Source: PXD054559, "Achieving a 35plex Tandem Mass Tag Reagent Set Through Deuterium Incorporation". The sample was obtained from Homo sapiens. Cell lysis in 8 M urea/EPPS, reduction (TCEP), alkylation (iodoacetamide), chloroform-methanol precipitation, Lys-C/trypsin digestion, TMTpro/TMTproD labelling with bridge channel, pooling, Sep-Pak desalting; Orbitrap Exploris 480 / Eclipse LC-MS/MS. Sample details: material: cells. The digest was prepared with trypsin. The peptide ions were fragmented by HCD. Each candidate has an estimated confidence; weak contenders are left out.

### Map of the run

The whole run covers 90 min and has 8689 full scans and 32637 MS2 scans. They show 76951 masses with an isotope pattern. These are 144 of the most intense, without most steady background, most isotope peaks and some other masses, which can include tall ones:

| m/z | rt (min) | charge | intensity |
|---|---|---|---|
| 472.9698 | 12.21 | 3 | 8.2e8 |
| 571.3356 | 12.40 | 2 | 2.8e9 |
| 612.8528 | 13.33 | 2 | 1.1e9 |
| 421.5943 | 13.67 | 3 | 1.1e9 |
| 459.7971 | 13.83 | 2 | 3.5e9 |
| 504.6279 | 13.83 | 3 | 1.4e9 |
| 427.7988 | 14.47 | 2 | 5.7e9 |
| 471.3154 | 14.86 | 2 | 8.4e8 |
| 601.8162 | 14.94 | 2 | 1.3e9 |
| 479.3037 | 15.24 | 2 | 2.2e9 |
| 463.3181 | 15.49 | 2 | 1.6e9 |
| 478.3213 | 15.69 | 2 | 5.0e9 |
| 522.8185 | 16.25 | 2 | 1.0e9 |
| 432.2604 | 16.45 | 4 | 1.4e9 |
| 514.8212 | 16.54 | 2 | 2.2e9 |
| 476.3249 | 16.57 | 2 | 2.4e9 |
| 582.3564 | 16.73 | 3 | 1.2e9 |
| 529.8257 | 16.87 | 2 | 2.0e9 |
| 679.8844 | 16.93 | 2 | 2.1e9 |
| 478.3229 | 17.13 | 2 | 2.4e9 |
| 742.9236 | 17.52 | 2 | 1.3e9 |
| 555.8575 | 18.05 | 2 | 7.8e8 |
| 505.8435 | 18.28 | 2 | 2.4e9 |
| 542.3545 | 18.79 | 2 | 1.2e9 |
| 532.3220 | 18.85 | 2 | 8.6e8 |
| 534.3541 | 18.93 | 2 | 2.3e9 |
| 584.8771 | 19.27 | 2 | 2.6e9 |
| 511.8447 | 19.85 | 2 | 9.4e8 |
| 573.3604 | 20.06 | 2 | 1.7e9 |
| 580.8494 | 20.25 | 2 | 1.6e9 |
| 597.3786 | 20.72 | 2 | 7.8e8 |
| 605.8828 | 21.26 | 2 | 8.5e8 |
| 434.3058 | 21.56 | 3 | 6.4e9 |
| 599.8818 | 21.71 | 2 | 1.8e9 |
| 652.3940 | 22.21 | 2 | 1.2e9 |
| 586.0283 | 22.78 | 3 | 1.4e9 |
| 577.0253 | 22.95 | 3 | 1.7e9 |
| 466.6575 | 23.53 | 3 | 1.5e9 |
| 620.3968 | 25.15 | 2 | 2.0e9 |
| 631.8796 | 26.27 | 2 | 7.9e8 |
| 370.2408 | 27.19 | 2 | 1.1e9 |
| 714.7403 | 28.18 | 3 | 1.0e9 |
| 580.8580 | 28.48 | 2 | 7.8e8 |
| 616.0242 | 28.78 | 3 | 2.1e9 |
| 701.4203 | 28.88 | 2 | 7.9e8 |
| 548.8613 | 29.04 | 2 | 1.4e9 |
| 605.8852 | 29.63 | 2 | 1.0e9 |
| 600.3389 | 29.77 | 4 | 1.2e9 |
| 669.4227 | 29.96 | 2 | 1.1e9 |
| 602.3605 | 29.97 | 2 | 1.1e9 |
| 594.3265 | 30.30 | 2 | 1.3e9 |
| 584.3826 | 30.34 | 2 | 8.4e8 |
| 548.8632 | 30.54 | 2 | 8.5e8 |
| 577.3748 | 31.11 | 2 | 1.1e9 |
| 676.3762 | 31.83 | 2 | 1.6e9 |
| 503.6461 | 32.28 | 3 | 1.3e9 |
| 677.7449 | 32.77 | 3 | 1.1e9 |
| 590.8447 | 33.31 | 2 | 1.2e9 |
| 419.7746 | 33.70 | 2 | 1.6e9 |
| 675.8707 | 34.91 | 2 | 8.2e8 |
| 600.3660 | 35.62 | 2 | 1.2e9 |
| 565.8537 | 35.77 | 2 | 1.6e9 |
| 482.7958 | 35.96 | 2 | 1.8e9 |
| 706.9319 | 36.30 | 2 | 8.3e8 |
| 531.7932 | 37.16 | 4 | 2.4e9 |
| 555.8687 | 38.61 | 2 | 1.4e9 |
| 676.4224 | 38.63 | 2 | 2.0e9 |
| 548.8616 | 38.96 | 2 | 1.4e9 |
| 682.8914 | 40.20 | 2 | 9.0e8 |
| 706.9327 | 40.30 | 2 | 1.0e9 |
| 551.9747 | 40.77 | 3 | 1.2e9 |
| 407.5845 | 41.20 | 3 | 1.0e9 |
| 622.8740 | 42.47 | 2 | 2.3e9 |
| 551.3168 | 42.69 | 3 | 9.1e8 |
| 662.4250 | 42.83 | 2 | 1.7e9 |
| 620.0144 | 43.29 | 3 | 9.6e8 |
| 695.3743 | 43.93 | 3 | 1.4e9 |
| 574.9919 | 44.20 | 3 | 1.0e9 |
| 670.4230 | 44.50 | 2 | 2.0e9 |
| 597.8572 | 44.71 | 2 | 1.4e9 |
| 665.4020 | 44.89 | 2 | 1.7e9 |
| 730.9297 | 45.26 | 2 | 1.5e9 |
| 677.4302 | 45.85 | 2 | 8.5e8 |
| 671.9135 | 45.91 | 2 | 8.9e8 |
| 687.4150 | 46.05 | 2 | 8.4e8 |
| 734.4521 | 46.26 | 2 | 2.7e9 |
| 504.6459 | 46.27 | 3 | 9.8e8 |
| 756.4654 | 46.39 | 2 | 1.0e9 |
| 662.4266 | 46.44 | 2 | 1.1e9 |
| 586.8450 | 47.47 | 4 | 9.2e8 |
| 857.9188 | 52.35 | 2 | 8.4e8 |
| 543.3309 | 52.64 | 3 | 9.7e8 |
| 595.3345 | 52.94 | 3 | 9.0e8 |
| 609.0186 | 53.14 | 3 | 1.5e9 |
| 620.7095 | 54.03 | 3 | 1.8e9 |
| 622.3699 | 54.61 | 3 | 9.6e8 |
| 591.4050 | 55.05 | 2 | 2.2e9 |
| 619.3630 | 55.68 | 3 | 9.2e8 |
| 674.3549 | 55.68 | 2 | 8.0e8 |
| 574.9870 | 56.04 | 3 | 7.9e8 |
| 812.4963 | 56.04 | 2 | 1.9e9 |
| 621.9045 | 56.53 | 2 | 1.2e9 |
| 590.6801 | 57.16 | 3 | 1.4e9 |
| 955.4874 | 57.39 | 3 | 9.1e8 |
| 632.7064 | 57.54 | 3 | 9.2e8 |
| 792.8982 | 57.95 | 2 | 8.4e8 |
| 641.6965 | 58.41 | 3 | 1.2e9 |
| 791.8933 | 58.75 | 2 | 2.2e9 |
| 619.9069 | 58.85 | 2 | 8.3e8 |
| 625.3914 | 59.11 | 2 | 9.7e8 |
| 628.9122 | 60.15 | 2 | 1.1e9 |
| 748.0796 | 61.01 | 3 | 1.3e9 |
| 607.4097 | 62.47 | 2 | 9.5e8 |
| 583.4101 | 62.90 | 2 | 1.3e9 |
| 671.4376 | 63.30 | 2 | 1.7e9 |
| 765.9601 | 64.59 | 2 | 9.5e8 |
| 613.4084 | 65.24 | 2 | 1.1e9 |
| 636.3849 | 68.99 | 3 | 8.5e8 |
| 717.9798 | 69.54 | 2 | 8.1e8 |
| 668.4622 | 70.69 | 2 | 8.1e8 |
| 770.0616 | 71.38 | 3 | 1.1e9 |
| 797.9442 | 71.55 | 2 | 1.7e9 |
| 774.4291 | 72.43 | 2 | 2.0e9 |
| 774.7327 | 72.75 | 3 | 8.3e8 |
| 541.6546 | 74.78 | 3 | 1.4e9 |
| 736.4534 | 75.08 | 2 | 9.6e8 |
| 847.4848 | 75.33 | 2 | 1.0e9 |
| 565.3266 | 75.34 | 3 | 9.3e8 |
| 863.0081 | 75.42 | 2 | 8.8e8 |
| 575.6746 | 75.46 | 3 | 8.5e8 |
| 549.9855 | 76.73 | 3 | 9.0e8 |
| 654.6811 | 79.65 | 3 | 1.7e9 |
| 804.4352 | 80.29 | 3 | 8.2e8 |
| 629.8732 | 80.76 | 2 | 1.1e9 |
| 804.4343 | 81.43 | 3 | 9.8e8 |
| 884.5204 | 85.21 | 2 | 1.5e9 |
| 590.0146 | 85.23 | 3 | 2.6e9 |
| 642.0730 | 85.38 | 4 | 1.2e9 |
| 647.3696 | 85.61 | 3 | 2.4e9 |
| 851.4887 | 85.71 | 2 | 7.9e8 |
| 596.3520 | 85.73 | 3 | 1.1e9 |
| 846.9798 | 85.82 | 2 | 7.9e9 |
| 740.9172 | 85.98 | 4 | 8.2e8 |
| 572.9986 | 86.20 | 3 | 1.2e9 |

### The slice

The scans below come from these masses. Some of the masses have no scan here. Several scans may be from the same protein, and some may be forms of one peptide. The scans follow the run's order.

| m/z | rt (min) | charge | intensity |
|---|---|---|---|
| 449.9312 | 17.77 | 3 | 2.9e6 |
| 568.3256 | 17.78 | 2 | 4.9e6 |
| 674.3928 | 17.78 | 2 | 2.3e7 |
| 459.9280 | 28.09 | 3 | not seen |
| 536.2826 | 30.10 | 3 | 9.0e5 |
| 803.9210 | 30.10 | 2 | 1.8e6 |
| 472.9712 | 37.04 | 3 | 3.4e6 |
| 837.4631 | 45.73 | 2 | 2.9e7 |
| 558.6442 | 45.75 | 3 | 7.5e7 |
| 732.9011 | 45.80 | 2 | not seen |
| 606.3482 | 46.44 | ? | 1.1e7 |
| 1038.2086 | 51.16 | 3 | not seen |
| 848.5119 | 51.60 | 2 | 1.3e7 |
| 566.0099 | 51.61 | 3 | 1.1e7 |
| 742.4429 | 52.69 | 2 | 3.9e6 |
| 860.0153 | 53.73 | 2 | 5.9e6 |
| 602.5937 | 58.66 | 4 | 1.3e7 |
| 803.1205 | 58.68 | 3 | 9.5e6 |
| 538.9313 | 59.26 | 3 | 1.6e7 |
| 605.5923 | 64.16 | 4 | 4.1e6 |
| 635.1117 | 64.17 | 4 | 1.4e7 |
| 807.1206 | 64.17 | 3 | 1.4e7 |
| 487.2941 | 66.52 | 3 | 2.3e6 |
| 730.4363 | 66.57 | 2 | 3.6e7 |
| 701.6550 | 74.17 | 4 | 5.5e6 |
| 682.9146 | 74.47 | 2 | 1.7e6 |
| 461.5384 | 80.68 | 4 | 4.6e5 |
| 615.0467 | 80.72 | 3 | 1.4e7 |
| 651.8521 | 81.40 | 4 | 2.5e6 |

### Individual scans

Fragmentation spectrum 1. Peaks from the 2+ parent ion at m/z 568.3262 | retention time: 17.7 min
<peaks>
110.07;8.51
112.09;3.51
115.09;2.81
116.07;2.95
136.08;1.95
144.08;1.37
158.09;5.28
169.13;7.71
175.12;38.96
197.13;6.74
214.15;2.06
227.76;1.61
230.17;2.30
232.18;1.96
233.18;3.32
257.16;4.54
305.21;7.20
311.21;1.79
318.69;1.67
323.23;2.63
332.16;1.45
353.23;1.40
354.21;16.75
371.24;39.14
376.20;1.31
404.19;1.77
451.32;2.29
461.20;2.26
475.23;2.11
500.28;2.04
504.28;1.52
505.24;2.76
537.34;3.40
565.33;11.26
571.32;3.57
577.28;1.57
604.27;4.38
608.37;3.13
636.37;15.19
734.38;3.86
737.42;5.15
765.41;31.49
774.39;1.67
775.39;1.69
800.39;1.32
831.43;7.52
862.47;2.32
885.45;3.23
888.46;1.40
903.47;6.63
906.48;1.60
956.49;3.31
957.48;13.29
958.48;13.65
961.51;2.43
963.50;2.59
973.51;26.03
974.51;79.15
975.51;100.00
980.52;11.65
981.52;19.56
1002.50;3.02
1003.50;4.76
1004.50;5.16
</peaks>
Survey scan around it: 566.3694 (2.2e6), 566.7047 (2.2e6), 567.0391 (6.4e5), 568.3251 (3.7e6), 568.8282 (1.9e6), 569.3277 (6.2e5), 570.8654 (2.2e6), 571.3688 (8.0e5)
Peak assignments:
m/z 175.12: y1 +R
m/z 371.24: y3 +PV
m/z 500.28: y4 +E
m/z 571.32: y5 +A
m/z 734.38: y6 +Y
m/z 565.33: b2 +(+304.21)-PY
m/z 636.37: b3 +A
m/z 765.41: b4 +E
m/z 862.47: b5 +P
m/z 158.09: y1-NH3
m/z 257.16: y2-NH3
m/z 353.23: y3-H2O
m/z 354.21: y3-NH3
m/z 537.34: a2
m/z 608.37: a3
m/z 737.42: a4
m/z 461.20: internal-YAEP
m/z 112.09: R-NH3 immonium
m/z 136.08: Y immonium
m/z 305.21: cleaved tag
Suggested sequence: (+304.21)-PYAEPVR (near certain, 99%)
From: Rho GTPase-activating protein 29 (ARHGAP29, Q52LW3)

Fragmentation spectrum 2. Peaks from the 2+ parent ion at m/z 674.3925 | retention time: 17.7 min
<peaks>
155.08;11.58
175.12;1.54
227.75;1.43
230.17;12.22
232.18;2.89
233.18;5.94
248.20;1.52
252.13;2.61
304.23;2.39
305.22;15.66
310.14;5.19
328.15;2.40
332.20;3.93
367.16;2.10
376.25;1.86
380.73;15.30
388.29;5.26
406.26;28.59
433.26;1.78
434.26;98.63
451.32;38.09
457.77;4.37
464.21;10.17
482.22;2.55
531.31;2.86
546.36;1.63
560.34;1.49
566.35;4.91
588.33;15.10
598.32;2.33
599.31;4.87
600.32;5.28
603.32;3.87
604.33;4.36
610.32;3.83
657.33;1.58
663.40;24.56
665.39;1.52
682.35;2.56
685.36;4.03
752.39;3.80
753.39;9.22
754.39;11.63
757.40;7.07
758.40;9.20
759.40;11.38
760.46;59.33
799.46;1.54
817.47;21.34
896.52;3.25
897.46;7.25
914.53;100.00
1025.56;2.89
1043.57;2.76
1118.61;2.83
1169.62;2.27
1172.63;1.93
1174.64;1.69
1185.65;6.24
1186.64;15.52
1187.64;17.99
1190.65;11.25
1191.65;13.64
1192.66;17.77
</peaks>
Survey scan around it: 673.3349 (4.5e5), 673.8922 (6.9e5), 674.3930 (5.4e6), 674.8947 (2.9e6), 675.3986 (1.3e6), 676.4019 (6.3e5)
Peak assignments:
m/z 451.32: y1 +K(+304.21)
m/z 566.35: y2 +D
m/z 663.40: y3 +P
m/z 760.46: y4 +P
m/z 380.73: y4^2+
m/z 817.47: y5 +G
m/z 914.53: y6 +P
m/z 457.77: y6^2+
m/z 434.26: b1 +(+304.21)-E
m/z 531.31: b2 +P
m/z 588.33: b3 +G
m/z 897.46: b6 +PPD
m/z 799.46: y5-H2O
m/z 896.52: y6-H2O
m/z 406.26: a1
m/z 560.34: a3
m/z 665.39: parent-H2O^2+
m/z 155.08: internal-PG
m/z 252.13: internal-PGP
m/z 310.14: internal-PPD
m/z 367.16: internal-GPPD
m/z 464.21: internal-PGPPD
m/z 305.22: cleaved tag
Suggested sequence: (+304.21)-EPGPPDK(+304.21) (near certain, 99%)
From: Splicing factor, arginine/serine-rich 19 (SCAF1, Q9H7N4)

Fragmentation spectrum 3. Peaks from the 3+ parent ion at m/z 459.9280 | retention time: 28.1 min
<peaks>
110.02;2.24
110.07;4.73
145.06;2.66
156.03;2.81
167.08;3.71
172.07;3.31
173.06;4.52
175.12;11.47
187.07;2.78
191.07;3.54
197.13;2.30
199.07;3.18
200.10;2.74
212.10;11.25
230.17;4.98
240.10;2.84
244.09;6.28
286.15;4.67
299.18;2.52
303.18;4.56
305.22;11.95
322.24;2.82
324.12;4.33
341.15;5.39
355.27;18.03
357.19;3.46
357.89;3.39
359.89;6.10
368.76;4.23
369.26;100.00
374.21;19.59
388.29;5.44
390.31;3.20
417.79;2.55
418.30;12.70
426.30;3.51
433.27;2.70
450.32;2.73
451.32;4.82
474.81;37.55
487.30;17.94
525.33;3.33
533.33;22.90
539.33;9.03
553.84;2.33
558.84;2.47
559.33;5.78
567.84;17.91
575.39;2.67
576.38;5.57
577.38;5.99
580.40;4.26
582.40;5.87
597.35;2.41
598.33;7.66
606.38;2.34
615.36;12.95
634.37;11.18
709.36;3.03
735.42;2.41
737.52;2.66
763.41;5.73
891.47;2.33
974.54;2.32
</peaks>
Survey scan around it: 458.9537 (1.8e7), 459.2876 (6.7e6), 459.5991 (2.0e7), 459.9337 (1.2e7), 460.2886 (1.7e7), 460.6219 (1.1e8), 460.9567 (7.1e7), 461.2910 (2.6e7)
Peak assignments:
m/z 175.12: y1 +R
m/z 303.18: y2 +Q
m/z 374.21: y3 +A
m/z 487.30: y4 +L
m/z 615.36: y5 +Q
m/z 418.30: b1 +(+304.21)-L
m/z 533.33: b2 +D
m/z 634.37: b3 +T
m/z 763.41: b4 +E
m/z 891.47: b5 +Q
m/z 286.15: y2-NH3
m/z 357.19: y3-NH3
m/z 598.33: y5-NH3
m/z 390.31: a1
m/z 606.38: a3
m/z 735.42: a4
m/z 305.22: cleaved tag
Suggested sequence: (+304.21)-LDTEQLAQR (near certain, 99%)
From: Serine/threonine-protein kinase tousled-like 2 (TLK2, Q86UE8)

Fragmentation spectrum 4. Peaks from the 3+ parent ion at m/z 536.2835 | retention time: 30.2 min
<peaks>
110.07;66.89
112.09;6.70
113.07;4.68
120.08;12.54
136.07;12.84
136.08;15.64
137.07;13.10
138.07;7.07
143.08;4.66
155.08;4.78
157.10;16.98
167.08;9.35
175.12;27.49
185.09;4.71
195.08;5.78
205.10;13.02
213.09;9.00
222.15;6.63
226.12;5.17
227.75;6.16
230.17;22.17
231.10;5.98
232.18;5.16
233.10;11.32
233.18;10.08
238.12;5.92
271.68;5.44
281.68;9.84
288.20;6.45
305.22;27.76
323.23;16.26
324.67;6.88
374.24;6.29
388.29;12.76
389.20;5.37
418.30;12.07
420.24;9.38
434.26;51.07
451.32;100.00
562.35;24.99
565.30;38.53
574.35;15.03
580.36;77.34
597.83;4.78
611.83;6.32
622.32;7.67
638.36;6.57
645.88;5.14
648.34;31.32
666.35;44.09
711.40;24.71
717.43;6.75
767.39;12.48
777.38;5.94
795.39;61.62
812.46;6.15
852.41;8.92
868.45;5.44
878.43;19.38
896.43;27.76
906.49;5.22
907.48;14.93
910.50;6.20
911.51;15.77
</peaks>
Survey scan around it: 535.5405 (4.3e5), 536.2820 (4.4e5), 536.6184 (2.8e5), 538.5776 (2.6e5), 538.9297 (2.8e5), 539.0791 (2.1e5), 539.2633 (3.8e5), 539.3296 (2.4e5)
Peak assignments:
m/z 451.32: y1 +K(+304.21)
m/z 580.36: y2 +E
m/z 711.40: y3 +M
m/z 812.46: y4 +T
m/z 434.26: b1 +(+304.21)-E
m/z 565.30: b2 +M
m/z 666.35: b3 +T
m/z 795.39: b4 +E
m/z 896.43: b5 +T
m/z 562.35: y2-H2O
m/z 281.68: y2-H2O^2+
m/z 648.34: b3-H2O
m/z 777.38: b4-H2O
m/z 878.43: b5-H2O
m/z 638.36: a3
m/z 767.39: a4
m/z 205.10: internal-MT-CO
m/z 213.09: internal-TE-H2O
m/z 231.10: internal-TE
m/z 233.10: internal-MT
m/z 305.22: cleaved tag
Suggested sequence: (+304.21)-EMTETMEK(+304.21) (near certain, 99%)
From: Unconventional myosin-Va (MYO5A, Q9Y4I1)

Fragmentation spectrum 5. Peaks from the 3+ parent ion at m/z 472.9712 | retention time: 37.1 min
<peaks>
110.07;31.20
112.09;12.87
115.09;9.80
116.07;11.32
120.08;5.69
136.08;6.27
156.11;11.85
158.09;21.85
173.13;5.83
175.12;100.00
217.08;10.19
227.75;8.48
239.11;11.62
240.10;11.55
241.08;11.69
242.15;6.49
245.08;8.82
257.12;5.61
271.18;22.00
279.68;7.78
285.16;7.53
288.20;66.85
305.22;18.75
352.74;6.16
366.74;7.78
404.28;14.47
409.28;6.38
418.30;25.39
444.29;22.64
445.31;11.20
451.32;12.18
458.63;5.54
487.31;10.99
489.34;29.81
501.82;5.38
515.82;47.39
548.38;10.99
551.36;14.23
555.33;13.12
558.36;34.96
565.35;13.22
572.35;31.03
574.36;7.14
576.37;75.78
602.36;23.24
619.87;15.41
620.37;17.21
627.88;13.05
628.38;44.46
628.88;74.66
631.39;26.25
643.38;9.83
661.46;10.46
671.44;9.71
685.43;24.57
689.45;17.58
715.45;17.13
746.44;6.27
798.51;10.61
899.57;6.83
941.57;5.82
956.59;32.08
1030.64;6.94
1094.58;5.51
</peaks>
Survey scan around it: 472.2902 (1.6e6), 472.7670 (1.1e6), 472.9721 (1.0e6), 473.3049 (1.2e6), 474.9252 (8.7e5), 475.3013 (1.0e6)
Peak assignments:
m/z 175.12: y1 +R
m/z 288.20: y2 +L
m/z 444.29: y4 +GV
m/z 572.35: y5 +Q
m/z 685.43: y6 +I
m/z 798.51: y7 +L
m/z 899.57: y8 +T
m/z 956.59: y9 +G
m/z 366.74: b4^2+
m/z 487.31: b6^2+ +IQ
m/z 1030.64: b7 +G
m/z 515.82: b7^2+
m/z 565.35: b8^2+ +V
m/z 158.09: y1-NH3
m/z 271.18: y2-NH3
m/z 555.33: y5-NH3
m/z 602.36: b3-NH3
m/z 715.45: b4-NH3
m/z 285.16: internal-QGV
m/z 112.09: R-NH3 immonium
m/z 305.22: cleaved tag
Suggested sequence: (+304.21)-RGTLIQGVLR (near certain, 99%)
From: DIS3-like exonuclease 2 (DIS3L2, Q8IYB7)

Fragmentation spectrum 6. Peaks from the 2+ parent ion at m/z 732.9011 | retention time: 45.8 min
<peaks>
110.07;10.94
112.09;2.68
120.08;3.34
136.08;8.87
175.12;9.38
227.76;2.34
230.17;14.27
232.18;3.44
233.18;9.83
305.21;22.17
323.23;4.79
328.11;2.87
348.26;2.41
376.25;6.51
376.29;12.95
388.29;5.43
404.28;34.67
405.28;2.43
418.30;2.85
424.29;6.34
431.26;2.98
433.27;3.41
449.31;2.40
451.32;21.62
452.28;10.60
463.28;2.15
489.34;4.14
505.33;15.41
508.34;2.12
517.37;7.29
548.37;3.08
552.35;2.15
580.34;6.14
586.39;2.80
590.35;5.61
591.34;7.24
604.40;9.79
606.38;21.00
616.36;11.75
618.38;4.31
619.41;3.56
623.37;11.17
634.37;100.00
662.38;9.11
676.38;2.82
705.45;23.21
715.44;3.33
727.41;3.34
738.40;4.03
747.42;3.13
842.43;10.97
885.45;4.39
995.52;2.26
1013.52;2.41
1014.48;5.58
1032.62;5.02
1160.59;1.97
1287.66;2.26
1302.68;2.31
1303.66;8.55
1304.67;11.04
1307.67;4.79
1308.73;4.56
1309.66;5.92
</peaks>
Peak assignments:
m/z 451.32: y1 +K(+304.21)
m/z 623.37: y3 +GD
m/z 738.40: y4 +D
m/z 885.45: y5 +F
m/z 1013.52: y6 +Q
m/z 452.28: b1 +(+304.21)-F
m/z 580.34: b2 +Q
m/z 727.41: b3 +F
m/z 842.43: b4 +D
m/z 1014.48: b6 +GD
m/z 995.52: y6-H2O
m/z 424.29: a1
m/z 552.35: a2
m/z 120.08: F immonium
m/z 305.21: cleaved tag
Suggested sequence: (+304.21)-FQFDGDK(+304.21) (near certain, 99%)
From: 6-phosphogluconate dehydrogenase, decarboxylating (PGD, P52209)

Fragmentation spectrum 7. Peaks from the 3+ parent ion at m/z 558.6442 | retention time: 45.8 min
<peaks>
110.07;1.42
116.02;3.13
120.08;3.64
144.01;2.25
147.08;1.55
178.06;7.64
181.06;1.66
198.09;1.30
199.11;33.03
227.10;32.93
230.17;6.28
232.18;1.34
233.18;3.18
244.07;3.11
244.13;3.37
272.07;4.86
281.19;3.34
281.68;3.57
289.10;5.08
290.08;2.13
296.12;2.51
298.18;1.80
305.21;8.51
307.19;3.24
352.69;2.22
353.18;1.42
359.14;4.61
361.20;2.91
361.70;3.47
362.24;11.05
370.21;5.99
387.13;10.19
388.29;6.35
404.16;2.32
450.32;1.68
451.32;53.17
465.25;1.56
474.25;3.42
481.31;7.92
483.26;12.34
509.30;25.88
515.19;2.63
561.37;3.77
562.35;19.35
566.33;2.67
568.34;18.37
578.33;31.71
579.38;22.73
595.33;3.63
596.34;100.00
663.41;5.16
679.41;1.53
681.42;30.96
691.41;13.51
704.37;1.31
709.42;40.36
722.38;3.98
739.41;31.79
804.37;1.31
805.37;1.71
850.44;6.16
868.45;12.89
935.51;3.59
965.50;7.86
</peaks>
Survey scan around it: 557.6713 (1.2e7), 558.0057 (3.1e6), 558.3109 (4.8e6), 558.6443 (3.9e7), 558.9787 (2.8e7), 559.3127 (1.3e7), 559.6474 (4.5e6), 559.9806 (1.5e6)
Peak assignments:
m/z 451.32: y1 +K(+304.21)
m/z 579.38: y2 +Q
m/z 739.41: y3 +C(+57.02)
m/z 370.21: y3^2+
m/z 868.45: y4 +E
m/z 965.50: y5 +P
m/z 483.26: y5^2+
m/z 362.24: b1 +(+304.21)-G
m/z 509.30: b2 +F
m/z 596.34: b3 +S
m/z 709.42: b4 +I
m/z 935.51: b6 +PE
m/z 561.37: y2-H2O
m/z 562.35: y2-NH3
m/z 281.68: y2-NH3^2+
m/z 722.38: y3-NH3
m/z 361.70: y3-NH3^2+
m/z 850.44: y4-H2O
m/z 474.25: y5-H2O^2+
m/z 578.33: b3-H2O
m/z 691.41: b4-H2O
m/z 481.31: a2
m/z 568.34: a3
m/z 681.42: a4
m/z 199.11: internal-PE-CO
m/z 227.10: internal-PE
m/z 272.07: internal-EC(+57.02)-H2O
m/z 289.10: internal-C(+57.02)Q
m/z 290.08: internal-EC(+57.02)
m/z 387.13: internal-PEC(+57.02)
m/z 515.19: internal-PEC(+57.02)Q
m/z 120.08: F immonium
m/z 305.21: cleaved tag
Suggested sequence: (+304.21)-GFSIPEC(+57.02)QK(+304.21) (near certain, 99%)
From: Citrate synthase, mitochondrial (CS, O75390)

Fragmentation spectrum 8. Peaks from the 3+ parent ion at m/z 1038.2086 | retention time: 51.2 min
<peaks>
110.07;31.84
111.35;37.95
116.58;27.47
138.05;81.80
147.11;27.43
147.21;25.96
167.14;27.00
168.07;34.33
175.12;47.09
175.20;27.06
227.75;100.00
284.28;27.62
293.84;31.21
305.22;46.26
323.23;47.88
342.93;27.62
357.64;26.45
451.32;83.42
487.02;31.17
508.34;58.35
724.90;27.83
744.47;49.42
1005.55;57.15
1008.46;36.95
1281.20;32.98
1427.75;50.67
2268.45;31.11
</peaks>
Peak assignments: nothing assigned
Suggested sequence: no reliable match

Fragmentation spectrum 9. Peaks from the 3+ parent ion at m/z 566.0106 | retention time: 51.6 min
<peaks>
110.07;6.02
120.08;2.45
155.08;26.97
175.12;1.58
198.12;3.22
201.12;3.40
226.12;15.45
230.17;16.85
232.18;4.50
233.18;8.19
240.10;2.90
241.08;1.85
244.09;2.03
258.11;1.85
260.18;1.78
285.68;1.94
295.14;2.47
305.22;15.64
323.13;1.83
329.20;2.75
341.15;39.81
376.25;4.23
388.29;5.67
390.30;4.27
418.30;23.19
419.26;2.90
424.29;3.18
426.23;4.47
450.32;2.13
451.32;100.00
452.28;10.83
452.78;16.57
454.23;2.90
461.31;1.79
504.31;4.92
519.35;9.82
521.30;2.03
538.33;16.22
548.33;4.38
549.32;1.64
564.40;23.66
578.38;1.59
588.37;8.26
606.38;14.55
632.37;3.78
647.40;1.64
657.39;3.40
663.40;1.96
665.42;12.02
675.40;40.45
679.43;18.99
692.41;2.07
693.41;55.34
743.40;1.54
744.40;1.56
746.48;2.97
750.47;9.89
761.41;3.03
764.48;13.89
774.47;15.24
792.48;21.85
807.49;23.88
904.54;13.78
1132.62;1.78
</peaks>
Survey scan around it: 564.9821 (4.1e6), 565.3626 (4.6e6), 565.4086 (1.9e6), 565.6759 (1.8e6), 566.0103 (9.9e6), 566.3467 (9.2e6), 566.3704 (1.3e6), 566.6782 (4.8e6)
Peak assignments:
m/z 451.32: y1 +K(+304.21)
m/z 564.40: y2 +I
m/z 679.43: y3 +D
m/z 750.47: y4 +A
m/z 807.49: y5 +G
m/z 904.54: y6 +P
m/z 452.78: y6^2+
m/z 418.30: b1 +(+304.21)-L
m/z 519.35: b2 +T
m/z 606.38: b3 +S
m/z 693.41: b4 +S
m/z 792.48: b5 +V
m/z 1132.62: b9
m/z 588.37: b3-H2O
m/z 675.40: b4-H2O
m/z 774.47: b5-H2O
m/z 390.30: a1
m/z 578.38: a3
m/z 665.42: a4
m/z 764.48: a5
m/z 155.08: internal-PG
m/z 226.12: internal-PGA
m/z 244.09: internal-GAD
m/z 341.15: internal-PGAD
m/z 454.23: internal-PGADI
m/z 305.22: cleaved tag
Suggested sequence: (+304.21)-LTSSVPGADIK(+304.21) (near certain, 99%)
From: IQ motif and SEC7 domain-containing protein 1 (IQSEC1, Q6DN90)

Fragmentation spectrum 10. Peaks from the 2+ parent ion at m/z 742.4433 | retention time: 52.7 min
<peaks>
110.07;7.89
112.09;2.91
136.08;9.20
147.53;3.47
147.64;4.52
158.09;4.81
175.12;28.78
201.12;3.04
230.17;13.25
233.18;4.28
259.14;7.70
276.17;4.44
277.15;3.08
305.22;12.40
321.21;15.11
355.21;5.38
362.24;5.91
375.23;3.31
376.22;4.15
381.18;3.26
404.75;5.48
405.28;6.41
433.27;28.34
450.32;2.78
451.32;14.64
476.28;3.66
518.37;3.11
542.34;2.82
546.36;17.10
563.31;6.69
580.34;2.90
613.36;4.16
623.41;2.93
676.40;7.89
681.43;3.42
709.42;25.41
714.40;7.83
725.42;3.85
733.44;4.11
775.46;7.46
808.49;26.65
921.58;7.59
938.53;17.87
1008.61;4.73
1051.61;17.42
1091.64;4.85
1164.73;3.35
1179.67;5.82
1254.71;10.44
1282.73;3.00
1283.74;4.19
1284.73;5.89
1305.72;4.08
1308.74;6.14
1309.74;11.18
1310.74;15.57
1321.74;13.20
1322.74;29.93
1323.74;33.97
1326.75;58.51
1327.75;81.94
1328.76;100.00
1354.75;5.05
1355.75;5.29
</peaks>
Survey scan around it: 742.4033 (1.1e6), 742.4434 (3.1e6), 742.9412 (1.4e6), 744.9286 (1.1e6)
Peak assignments:
m/z 175.12: y1 +R
m/z 276.17: y2 +T
m/z 375.23: y3 +V
m/z 476.28: y4 +T
m/z 563.31: y5 +S
m/z 676.40: y6 +I
m/z 775.46: y7 +V
m/z 938.53: y8 +Y
m/z 1051.61: y9 +I
m/z 433.27: b1 +(+304.21)-Q
m/z 546.36: b2 +I
m/z 709.42: b3 +Y
m/z 808.49: b4 +V
m/z 921.58: b5 +I
m/z 1008.61: b6 +S
m/z 158.09: y1-NH3
m/z 259.14: y2-NH3
m/z 1091.64: b7-H2O
m/z 405.28: a1
m/z 518.37: a2
m/z 681.43: a3
m/z 733.44: parent-H2O^2+
m/z 376.22: internal-IYV
m/z 112.09: R-NH3 immonium
m/z 136.08: Y immonium
m/z 305.22: cleaved tag
Suggested sequence: (+304.21)-QIYVISTVTR (near certain, 99%)
From: Superkiller complex protein 2 (SKIC2, Q15477)

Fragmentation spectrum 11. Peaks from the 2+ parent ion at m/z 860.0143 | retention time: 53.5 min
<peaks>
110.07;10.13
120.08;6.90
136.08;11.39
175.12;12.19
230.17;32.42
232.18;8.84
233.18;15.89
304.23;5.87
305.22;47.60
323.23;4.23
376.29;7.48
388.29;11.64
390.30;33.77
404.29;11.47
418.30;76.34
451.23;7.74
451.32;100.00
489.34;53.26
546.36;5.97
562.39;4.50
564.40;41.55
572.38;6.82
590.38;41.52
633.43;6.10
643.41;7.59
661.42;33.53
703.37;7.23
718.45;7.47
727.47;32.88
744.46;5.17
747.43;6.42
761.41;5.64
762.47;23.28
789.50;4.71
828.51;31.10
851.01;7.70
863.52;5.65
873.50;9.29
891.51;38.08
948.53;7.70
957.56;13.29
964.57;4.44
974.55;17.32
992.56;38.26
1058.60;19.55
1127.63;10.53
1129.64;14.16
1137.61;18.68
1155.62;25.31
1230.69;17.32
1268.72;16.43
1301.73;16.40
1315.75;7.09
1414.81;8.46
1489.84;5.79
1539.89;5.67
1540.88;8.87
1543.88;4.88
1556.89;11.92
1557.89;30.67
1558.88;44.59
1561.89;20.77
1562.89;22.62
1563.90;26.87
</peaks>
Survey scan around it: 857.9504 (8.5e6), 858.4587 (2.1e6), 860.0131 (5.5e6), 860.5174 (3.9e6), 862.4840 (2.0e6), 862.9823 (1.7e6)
Peak assignments:
m/z 451.32: y1 +K(+304.21)
m/z 564.40: y2 +I
m/z 727.47: y3 +Y
m/z 828.51: y4 +T
m/z 957.56: y5 +E
m/z 1058.60: y6 +T
m/z 1129.64: y7 +A
m/z 1230.69: y8 +T
m/z 1301.73: y9 +A
m/z 418.30: b1 +(+304.21)-L
m/z 489.34: b2 +A
m/z 590.38: b3 +T
m/z 661.42: b4 +A
m/z 762.47: b5 +T
m/z 891.51: b6 +E
m/z 992.56: b7 +T
m/z 1155.62: b8 +Y
m/z 572.38: b3-H2O
m/z 643.41: b4-H2O
m/z 744.46: b5-H2O
m/z 873.50: b6-H2O
m/z 974.55: b7-H2O
m/z 1137.61: b8-H2O
m/z 390.30: a1
m/z 562.39: a3
m/z 633.43: a4
m/z 964.57: a7
m/z 1127.63: a8
m/z 851.01: parent-H2O^2+
m/z 136.08: Y immonium
m/z 305.22: cleaved tag
Suggested sequence: (+304.21)-LATATETYIK(+304.21) (near certain, 99%)
From: Unconventional myosin-Va (MYO5A, Q9Y4I1)

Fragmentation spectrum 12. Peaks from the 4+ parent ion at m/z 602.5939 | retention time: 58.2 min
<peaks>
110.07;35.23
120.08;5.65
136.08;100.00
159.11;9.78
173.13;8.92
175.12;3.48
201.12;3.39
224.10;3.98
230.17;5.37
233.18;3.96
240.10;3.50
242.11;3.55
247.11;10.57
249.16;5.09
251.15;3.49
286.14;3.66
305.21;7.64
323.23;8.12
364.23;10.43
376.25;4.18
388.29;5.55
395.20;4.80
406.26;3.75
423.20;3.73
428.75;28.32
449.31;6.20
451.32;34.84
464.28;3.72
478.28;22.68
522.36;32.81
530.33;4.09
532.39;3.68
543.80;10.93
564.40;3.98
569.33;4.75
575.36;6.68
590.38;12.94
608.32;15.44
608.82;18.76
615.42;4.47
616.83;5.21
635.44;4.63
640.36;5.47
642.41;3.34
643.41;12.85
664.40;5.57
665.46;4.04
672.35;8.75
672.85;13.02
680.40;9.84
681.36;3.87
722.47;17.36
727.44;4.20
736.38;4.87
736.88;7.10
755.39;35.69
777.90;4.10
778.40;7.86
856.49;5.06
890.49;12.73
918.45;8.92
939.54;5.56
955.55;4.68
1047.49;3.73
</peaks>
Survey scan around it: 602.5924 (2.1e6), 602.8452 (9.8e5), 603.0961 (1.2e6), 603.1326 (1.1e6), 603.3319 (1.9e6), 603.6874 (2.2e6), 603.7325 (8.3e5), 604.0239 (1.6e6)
Peak assignments:
m/z 451.32: y1 +K(+304.21)
m/z 522.36: y2 +A
m/z 635.44: y3 +I
m/z 722.47: y4 +S
m/z 406.26: b1 +(+304.21)-T
m/z 590.38: b3 +AI
m/z 727.44: b4 +H
m/z 364.23: b4^2+
m/z 856.49: b5 +E
m/z 428.75: b5^2+
m/z 955.55: b6 +V
m/z 478.28: b6^2+
m/z 543.80: b7^2+ +M
m/z 608.32: b8^2+ +E
m/z 672.35: b9^2+ +Q
m/z 736.38: b10^2+ +Q
m/z 777.90: b11-H2O^2+
m/z 778.40: b11-NH3^2+
m/z 449.31: a2
m/z 173.13: internal-IS-CO
m/z 201.12: internal-IS
m/z 251.15: internal-IH
m/z 110.07: H immonium
m/z 305.21: cleaved tag
m/z 608.82: b8^2+ isotope
m/z 672.85: b9^2+ isotope
m/z 736.88: b10^2+ isotope
Suggested sequence: (+304.21)-TAIHEVMEQQTISIAK(+304.21) (near certain, 99%)
From: DNA replication licensing factor MCM7 (MCM7, P33993)

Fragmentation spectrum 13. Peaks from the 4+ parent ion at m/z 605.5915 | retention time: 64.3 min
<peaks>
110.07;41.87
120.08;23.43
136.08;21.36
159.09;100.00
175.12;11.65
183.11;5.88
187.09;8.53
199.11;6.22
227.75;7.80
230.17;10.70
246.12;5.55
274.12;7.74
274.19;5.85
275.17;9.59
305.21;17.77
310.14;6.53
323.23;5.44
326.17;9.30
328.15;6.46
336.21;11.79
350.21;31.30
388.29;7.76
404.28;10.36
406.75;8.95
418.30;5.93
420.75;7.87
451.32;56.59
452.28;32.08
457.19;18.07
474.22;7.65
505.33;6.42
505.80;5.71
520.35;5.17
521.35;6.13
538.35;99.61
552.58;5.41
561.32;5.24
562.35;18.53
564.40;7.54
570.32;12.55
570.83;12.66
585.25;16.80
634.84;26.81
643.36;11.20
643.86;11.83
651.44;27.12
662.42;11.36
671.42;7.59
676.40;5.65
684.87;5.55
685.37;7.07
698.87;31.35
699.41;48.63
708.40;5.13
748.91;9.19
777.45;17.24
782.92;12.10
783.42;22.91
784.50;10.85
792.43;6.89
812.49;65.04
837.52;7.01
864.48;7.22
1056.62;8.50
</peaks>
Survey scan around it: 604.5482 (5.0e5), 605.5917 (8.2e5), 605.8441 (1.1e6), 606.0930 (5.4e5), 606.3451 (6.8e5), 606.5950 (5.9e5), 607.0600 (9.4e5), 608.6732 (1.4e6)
Peak assignments:
m/z 451.32: y1 +K(+304.21)
m/z 538.35: y2 +S
m/z 651.44: y3 +L
m/z 837.52: y4 +W
m/z 404.28: b1 +(+304.21)-V
m/z 505.33: b2 +T
m/z 562.35: b3 +G
m/z 699.41: b4 +H
m/z 350.21: b4^2+
m/z 812.49: b5 +I
m/z 406.75: b5^2+
m/z 505.80: b7^2+ +PT
m/z 570.32: b8^2+ +E
m/z 634.84: b9^2+ +E
m/z 698.87: b10^2+ +Q
m/z 520.35: y2-H2O
m/z 561.32: b8-H2O^2+
m/z 782.92: b12-H2O^2+
m/z 783.42: b12-NH3^2+
m/z 671.42: a4
m/z 784.50: a5
m/z 199.11: internal-PT
m/z 246.12: internal-SW-CO
m/z 274.12: internal-SW
m/z 310.14: internal-PTE-H2O
m/z 328.15: internal-PTE
m/z 457.19: internal-PTEE
m/z 585.25: internal-PTEEQ
m/z 110.07: H immonium
m/z 159.09: W immonium
m/z 305.21: cleaved tag
m/z 570.83: b8^2+ isotope
Suggested sequence: (+304.21)-VTGHIPTEEQVSWLSK(+304.21) (near certain, 99%)
From: Citrate synthase, mitochondrial (CS, O75390)

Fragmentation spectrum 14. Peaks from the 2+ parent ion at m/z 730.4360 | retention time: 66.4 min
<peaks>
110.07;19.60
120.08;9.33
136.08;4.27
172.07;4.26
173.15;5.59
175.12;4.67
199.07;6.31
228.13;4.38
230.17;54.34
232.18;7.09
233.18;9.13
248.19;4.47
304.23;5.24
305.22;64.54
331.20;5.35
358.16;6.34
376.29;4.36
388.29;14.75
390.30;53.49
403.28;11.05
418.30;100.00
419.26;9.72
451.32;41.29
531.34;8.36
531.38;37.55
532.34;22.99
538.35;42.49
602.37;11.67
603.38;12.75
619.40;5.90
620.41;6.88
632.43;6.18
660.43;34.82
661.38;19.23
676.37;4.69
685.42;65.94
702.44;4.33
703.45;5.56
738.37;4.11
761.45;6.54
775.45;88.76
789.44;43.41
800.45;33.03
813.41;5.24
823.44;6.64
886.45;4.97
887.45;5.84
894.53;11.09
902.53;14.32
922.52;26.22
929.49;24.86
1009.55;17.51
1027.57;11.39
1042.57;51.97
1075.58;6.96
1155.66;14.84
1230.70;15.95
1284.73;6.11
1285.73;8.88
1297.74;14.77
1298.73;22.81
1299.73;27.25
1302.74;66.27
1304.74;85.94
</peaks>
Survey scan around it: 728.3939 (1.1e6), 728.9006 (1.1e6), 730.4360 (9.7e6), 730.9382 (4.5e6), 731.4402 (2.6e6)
Peak assignments:
m/z 451.32: y1 +K(+304.21)
m/z 538.35: y2 +S
m/z 685.42: y3 +F
m/z 800.45: y4 +D
m/z 929.49: y5 +E
m/z 1042.57: y6 +L
m/z 418.30: b1 +(+304.21)-I
m/z 531.38: b2 +L
m/z 660.43: b3 +E
m/z 775.45: b4 +D
m/z 922.52: b5 +F
m/z 1009.55: b6 +S
m/z 390.30: a1
m/z 632.43: a3
m/z 894.53: a5
m/z 358.16: internal-LED
m/z 120.08: F immonium
m/z 305.22: cleaved tag
Suggested sequence: (+304.21)-ILEDFSK(+304.21) (near certain, 99%)
From: Superkiller complex protein 2 (SKIC2, Q15477)

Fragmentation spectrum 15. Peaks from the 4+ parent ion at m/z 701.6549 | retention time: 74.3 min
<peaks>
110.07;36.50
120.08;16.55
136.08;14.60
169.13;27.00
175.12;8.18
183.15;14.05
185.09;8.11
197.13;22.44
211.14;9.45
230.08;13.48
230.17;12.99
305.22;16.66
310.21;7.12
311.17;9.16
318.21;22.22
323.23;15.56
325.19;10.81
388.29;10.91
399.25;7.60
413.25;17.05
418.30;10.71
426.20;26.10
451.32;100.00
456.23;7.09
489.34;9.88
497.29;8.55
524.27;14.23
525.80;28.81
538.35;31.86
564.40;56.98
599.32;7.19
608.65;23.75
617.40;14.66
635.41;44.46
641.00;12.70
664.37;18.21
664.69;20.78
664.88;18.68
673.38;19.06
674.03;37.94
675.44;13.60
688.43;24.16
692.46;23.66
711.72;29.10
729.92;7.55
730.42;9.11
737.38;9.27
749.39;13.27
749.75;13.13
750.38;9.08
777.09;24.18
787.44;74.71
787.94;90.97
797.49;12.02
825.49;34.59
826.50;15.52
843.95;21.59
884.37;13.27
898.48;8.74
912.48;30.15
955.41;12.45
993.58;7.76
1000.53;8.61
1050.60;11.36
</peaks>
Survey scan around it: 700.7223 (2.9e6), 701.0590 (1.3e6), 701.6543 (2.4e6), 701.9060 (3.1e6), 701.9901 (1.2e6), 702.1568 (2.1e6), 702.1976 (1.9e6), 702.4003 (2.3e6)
Peak assignments:
m/z 451.32: y1 +K(+304.21)
m/z 564.40: y2 +L
m/z 692.46: y3 +Q
m/z 418.30: b1 +(+304.21)-L
m/z 489.34: b2 +A
m/z 617.40: b3 +Q
m/z 688.43: b4 +A
m/z 825.49: b5 +H
m/z 413.25: b5^2+
m/z 993.58: b7 +PA
m/z 497.29: b7^2+
m/z 1050.60: b8 +G
m/z 525.80: b8^2+
m/z 673.38: b11^2+ +PPT
m/z 729.92: b12^2+ +L
m/z 787.44: b13^2+ +D
m/z 675.44: y3-NH3
m/z 664.37: b11-H2O^2+
m/z 797.49: a5
m/z 169.13: internal-PV-CO
m/z 197.13: internal-PV
m/z 230.08: internal-ND
m/z 311.17: internal-PVN
m/z 426.20: internal-DPVN
m/z 524.27: internal-PPTLD
m/z 110.07: H immonium
m/z 305.22: cleaved tag
m/z 664.88: b11-H2O^2+ isotope
m/z 730.42: b12^2+ isotope
m/z 787.94: b13^2+ isotope
Suggested sequence: (+304.21)-LAQAHPAGPPTLDPVNDLQLK(+304.21) (near certain, 99%)
From: Superkiller complex protein 2 (SKIC2, Q15477)

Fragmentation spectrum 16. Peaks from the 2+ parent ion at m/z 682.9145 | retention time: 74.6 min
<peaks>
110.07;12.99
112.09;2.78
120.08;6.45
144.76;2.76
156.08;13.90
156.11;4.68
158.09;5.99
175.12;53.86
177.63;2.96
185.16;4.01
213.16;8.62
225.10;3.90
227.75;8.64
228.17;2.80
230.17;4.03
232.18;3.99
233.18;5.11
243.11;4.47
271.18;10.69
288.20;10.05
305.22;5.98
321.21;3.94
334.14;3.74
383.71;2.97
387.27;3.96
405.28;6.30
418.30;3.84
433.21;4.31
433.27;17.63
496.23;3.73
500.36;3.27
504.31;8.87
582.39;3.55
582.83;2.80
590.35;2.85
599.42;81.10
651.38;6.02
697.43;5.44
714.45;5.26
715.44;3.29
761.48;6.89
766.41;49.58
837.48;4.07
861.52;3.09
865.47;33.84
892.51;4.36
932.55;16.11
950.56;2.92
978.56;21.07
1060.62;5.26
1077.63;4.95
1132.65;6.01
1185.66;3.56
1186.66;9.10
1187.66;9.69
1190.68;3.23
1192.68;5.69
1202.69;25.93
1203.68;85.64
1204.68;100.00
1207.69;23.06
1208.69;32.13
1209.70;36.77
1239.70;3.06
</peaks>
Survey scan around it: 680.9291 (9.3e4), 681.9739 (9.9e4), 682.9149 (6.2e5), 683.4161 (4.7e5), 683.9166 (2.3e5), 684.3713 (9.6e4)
Peak assignments:
m/z 175.12: y1 +R
m/z 288.20: y2 +L
m/z 387.27: y3 +V
m/z 500.36: y4 +L
m/z 599.42: y5 +V
m/z 714.45: y6 +D
m/z 861.52: y7 +F
m/z 932.55: y8 +A
m/z 433.27: b1 +(+304.21)-Q
m/z 504.31: b2 +A
m/z 651.38: b3 +F
m/z 766.41: b4 +D
m/z 865.47: b5 +V
m/z 978.56: b6 +L
m/z 1077.63: b7 +V
m/z 158.09: y1-NH3
m/z 271.18: y2-NH3
m/z 582.39: y5-NH3
m/z 697.43: y6-NH3
m/z 405.28: a1
m/z 837.48: a5
m/z 950.56: a6
m/z 185.16: internal-VL-CO
m/z 213.16: internal-VL
m/z 334.14: internal-AFD
m/z 433.21: internal-AFDV
m/z 112.09: R-NH3 immonium
m/z 120.08: F immonium
m/z 305.22: cleaved tag
Suggested sequence: (+304.21)-QAFDVLVLR (near certain, 99%)
From: DIS3-like exonuclease 2 (DIS3L2, Q8IYB7)

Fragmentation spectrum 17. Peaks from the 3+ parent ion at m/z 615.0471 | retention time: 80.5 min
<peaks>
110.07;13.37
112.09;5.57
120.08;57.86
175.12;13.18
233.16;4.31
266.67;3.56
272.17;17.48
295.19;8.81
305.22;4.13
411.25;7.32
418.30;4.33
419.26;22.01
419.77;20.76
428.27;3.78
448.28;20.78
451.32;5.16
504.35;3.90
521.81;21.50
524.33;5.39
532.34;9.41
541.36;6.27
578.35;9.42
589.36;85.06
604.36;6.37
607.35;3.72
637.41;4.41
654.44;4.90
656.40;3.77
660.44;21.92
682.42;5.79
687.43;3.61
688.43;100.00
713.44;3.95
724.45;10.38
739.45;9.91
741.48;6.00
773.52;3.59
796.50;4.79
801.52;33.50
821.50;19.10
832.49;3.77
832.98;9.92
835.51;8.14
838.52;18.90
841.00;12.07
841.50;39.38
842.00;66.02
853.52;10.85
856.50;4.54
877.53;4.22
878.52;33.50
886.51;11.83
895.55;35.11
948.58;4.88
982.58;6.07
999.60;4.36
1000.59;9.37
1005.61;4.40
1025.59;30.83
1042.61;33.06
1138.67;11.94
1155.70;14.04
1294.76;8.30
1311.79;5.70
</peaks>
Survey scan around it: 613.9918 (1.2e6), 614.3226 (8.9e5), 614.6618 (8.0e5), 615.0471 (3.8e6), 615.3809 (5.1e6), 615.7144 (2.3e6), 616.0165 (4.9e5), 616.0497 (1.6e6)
Peak assignments:
m/z 175.12: y1 +R
m/z 272.17: y2 +P
m/z 428.27: y3 +R
m/z 541.36: y4 +I
m/z 654.44: y5 +L
m/z 741.48: y6 +S
m/z 838.52: y7 +P
m/z 419.77: y7^2+
m/z 895.55: y8 +G
m/z 448.28: y8^2+
m/z 1042.61: y9 +F
m/z 521.81: y9^2+
m/z 1155.70: y10 +I
m/z 578.35: y10^2+
m/z 1311.79: y12 +GV
m/z 656.40: y12^2+
m/z 419.26: b1 +(+304.21)-N
m/z 532.34: b2 +L
m/z 589.36: b3 +G
m/z 688.43: b4 +V
m/z 801.52: b5 +I
m/z 948.58: b6 +F
m/z 1005.61: b7 +G
m/z 411.25: y3-NH3
m/z 524.33: y4-NH3
m/z 637.41: y5-NH3
m/z 724.45: y6-NH3
m/z 821.50: y7-NH3
m/z 877.53: y8-H2O
m/z 878.52: y8-NH3
m/z 1025.59: y9-NH3
m/z 1138.67: y10-NH3
m/z 1294.76: y12-NH3
m/z 504.35: a2
m/z 660.44: a4
m/z 773.52: a5
m/z 112.09: R-NH3 immonium
m/z 120.08: F immonium
m/z 305.22: cleaved tag
Suggested sequence: (+304.21)-NLGVIFGPSLIRPR (near certain, 99%)
From: Rho GTPase-activating protein 29 (ARHGAP29, Q52LW3)

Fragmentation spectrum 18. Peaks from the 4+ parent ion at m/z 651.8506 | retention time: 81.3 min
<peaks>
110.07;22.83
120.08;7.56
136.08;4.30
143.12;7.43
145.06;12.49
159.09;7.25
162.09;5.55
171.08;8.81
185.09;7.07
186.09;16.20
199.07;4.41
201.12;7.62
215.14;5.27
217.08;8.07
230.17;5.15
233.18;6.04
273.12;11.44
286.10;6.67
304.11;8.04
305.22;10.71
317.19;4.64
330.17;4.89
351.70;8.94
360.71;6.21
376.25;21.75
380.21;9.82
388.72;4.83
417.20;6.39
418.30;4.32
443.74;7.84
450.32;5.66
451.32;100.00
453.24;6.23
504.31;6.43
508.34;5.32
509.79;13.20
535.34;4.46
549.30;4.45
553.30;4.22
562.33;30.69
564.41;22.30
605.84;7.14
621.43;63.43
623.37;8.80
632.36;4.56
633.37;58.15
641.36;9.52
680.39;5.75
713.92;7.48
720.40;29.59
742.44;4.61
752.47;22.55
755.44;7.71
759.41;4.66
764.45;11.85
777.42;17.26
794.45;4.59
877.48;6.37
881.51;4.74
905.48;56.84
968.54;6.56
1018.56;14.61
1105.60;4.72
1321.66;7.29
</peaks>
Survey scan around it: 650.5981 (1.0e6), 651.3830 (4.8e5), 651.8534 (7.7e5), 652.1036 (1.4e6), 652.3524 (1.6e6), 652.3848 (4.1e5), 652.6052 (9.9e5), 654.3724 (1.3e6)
Peak assignments:
m/z 451.32: y1 +K(+304.21)
m/z 564.41: y2 +L
m/z 621.43: y3 +G
m/z 752.47: y4 +M
m/z 881.51: y5 +E
m/z 968.54: y6 +S
m/z 376.25: b1 +(+304.21)-A
m/z 562.33: b2 +W
m/z 633.37: b3 +A
m/z 720.40: b4 +S
m/z 777.42: b5 +G
m/z 905.48: b6 +Q
m/z 1018.56: b7 +L
m/z 1105.60: b8 +S
m/z 1321.66: b10 +TD
m/z 759.41: b5-H2O
m/z 877.48: a6
m/z 145.06: internal-SG
m/z 186.09: internal-GQ
m/z 199.07: internal-TD-H2O
m/z 201.12: internal-LS
m/z 215.14: internal-IT
m/z 217.08: internal-TD
m/z 273.12: internal-SGQ
m/z 286.10: internal-STD-H2O
m/z 304.11: internal-STD
m/z 330.17: internal-TDI
m/z 417.20: internal-LSTD
m/z 159.09: W immonium
m/z 305.22: cleaved tag
Suggested sequence: (+304.21)-AWASGQLSTDITTSEMGLK(+304.21) (near certain, 99%)
From: Rho GTPase-activating protein 29 (ARHGAP29, Q52LW3)

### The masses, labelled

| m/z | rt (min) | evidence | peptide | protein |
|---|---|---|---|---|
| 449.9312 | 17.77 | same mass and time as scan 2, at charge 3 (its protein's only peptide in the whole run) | (+304.21)-EPGPPDK(+304.21) | SCAF1 (rests on one peptide) |
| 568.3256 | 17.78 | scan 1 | (+304.21)-PYAEPVR | ARHGAP29 |
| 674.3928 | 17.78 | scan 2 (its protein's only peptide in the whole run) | (+304.21)-EPGPPDK(+304.21) | SCAF1 (rests on one peptide) |
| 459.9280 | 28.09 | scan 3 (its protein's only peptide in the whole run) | (+304.21)-LDTEQLAQR | TLK2 (rests on one peptide) |
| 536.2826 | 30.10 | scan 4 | (+304.21)-EMTETMEK(+304.21) | MYO5A |
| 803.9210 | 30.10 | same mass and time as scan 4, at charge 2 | (+304.21)-EMTETMEK(+304.21) | MYO5A |
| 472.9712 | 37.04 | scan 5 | (+304.21)-RGTLIQGVLR | DIS3L2 |
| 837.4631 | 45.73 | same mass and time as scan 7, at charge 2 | (+304.21)-GFSIPEC(+57.02)QK(+304.21) | CS |
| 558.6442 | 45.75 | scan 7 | (+304.21)-GFSIPEC(+57.02)QK(+304.21) | CS |
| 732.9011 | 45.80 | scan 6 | (+304.21)-FQFDGDK(+304.21) | PGD |
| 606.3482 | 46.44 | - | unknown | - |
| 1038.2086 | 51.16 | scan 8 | unknown | - |
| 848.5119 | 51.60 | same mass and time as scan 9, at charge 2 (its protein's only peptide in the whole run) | (+304.21)-LTSSVPGADIK(+304.21) | IQSEC1 (rests on one peptide) |
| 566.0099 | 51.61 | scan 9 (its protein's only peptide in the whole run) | (+304.21)-LTSSVPGADIK(+304.21) | IQSEC1 (rests on one peptide) |
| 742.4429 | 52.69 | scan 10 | (+304.21)-QIYVISTVTR | SKIC2 |
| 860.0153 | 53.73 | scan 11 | (+304.21)-LATATETYIK(+304.21) | MYO5A |
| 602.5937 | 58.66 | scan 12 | (+304.21)-TAIHEVMEQQTISIAK(+304.21) | MCM7 |
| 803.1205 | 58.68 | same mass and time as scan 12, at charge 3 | (+304.21)-TAIHEVMEQQTISIAK(+304.21) | MCM7 |
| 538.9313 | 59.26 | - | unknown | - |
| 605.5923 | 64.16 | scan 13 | (+304.21)-VTGHIPTEEQVSWLSK(+304.21) | CS |
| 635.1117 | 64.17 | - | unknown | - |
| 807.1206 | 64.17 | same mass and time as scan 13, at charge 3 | (+304.21)-VTGHIPTEEQVSWLSK(+304.21) | CS |
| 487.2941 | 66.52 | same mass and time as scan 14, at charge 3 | (+304.21)-ILEDFSK(+304.21) | SKIC2 |
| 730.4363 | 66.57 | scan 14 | (+304.21)-ILEDFSK(+304.21) | SKIC2 |
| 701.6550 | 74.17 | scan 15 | (+304.21)-LAQAHPAGPPTLDPVNDLQLK(+304.21) | SKIC2 |
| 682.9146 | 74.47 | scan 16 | (+304.21)-QAFDVLVLR | DIS3L2 |
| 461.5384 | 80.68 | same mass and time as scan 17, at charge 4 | (+304.21)-NLGVIFGPSLIRPR | ARHGAP29 |
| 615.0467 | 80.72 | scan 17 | (+304.21)-NLGVIFGPSLIRPR | ARHGAP29 |
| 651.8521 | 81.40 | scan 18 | (+304.21)-AWASGQLSTDITTSEMGLK(+304.21) | ARHGAP29 |

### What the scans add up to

- Scans 1, 17 and 18: 3 peptides of Rho GTPase-activating protein 29 (ARHGAP29, Q52LW3). These scans cover residues 14-32, 841-854 and 1127-1133 of its 1261 residues.
- Scans 4 and 11: 2 peptides of Unconventional myosin-Va (MYO5A, Q9Y4I1). These scans cover residues 380-389 and 1051-1058 of its 1855 residues.
- Scans 5 and 16: 2 peptides of DIS3-like exonuclease 2 (DIS3L2, Q8IYB7). These scans cover residues 65-74 and 780-788 of its 885 residues.
- Scans 7 and 13: 2 peptides of Citrate synthase, mitochondrial (CS, O75390). These scans cover residues 95-103 and 124-139 of its 466 residues.
- Scans 10, 14 and 15: 3 peptides of Superkiller complex protein 2 (SKIC2, Q15477). These scans cover residues 474-483, 940-946 and 971-991 of its 1246 residues.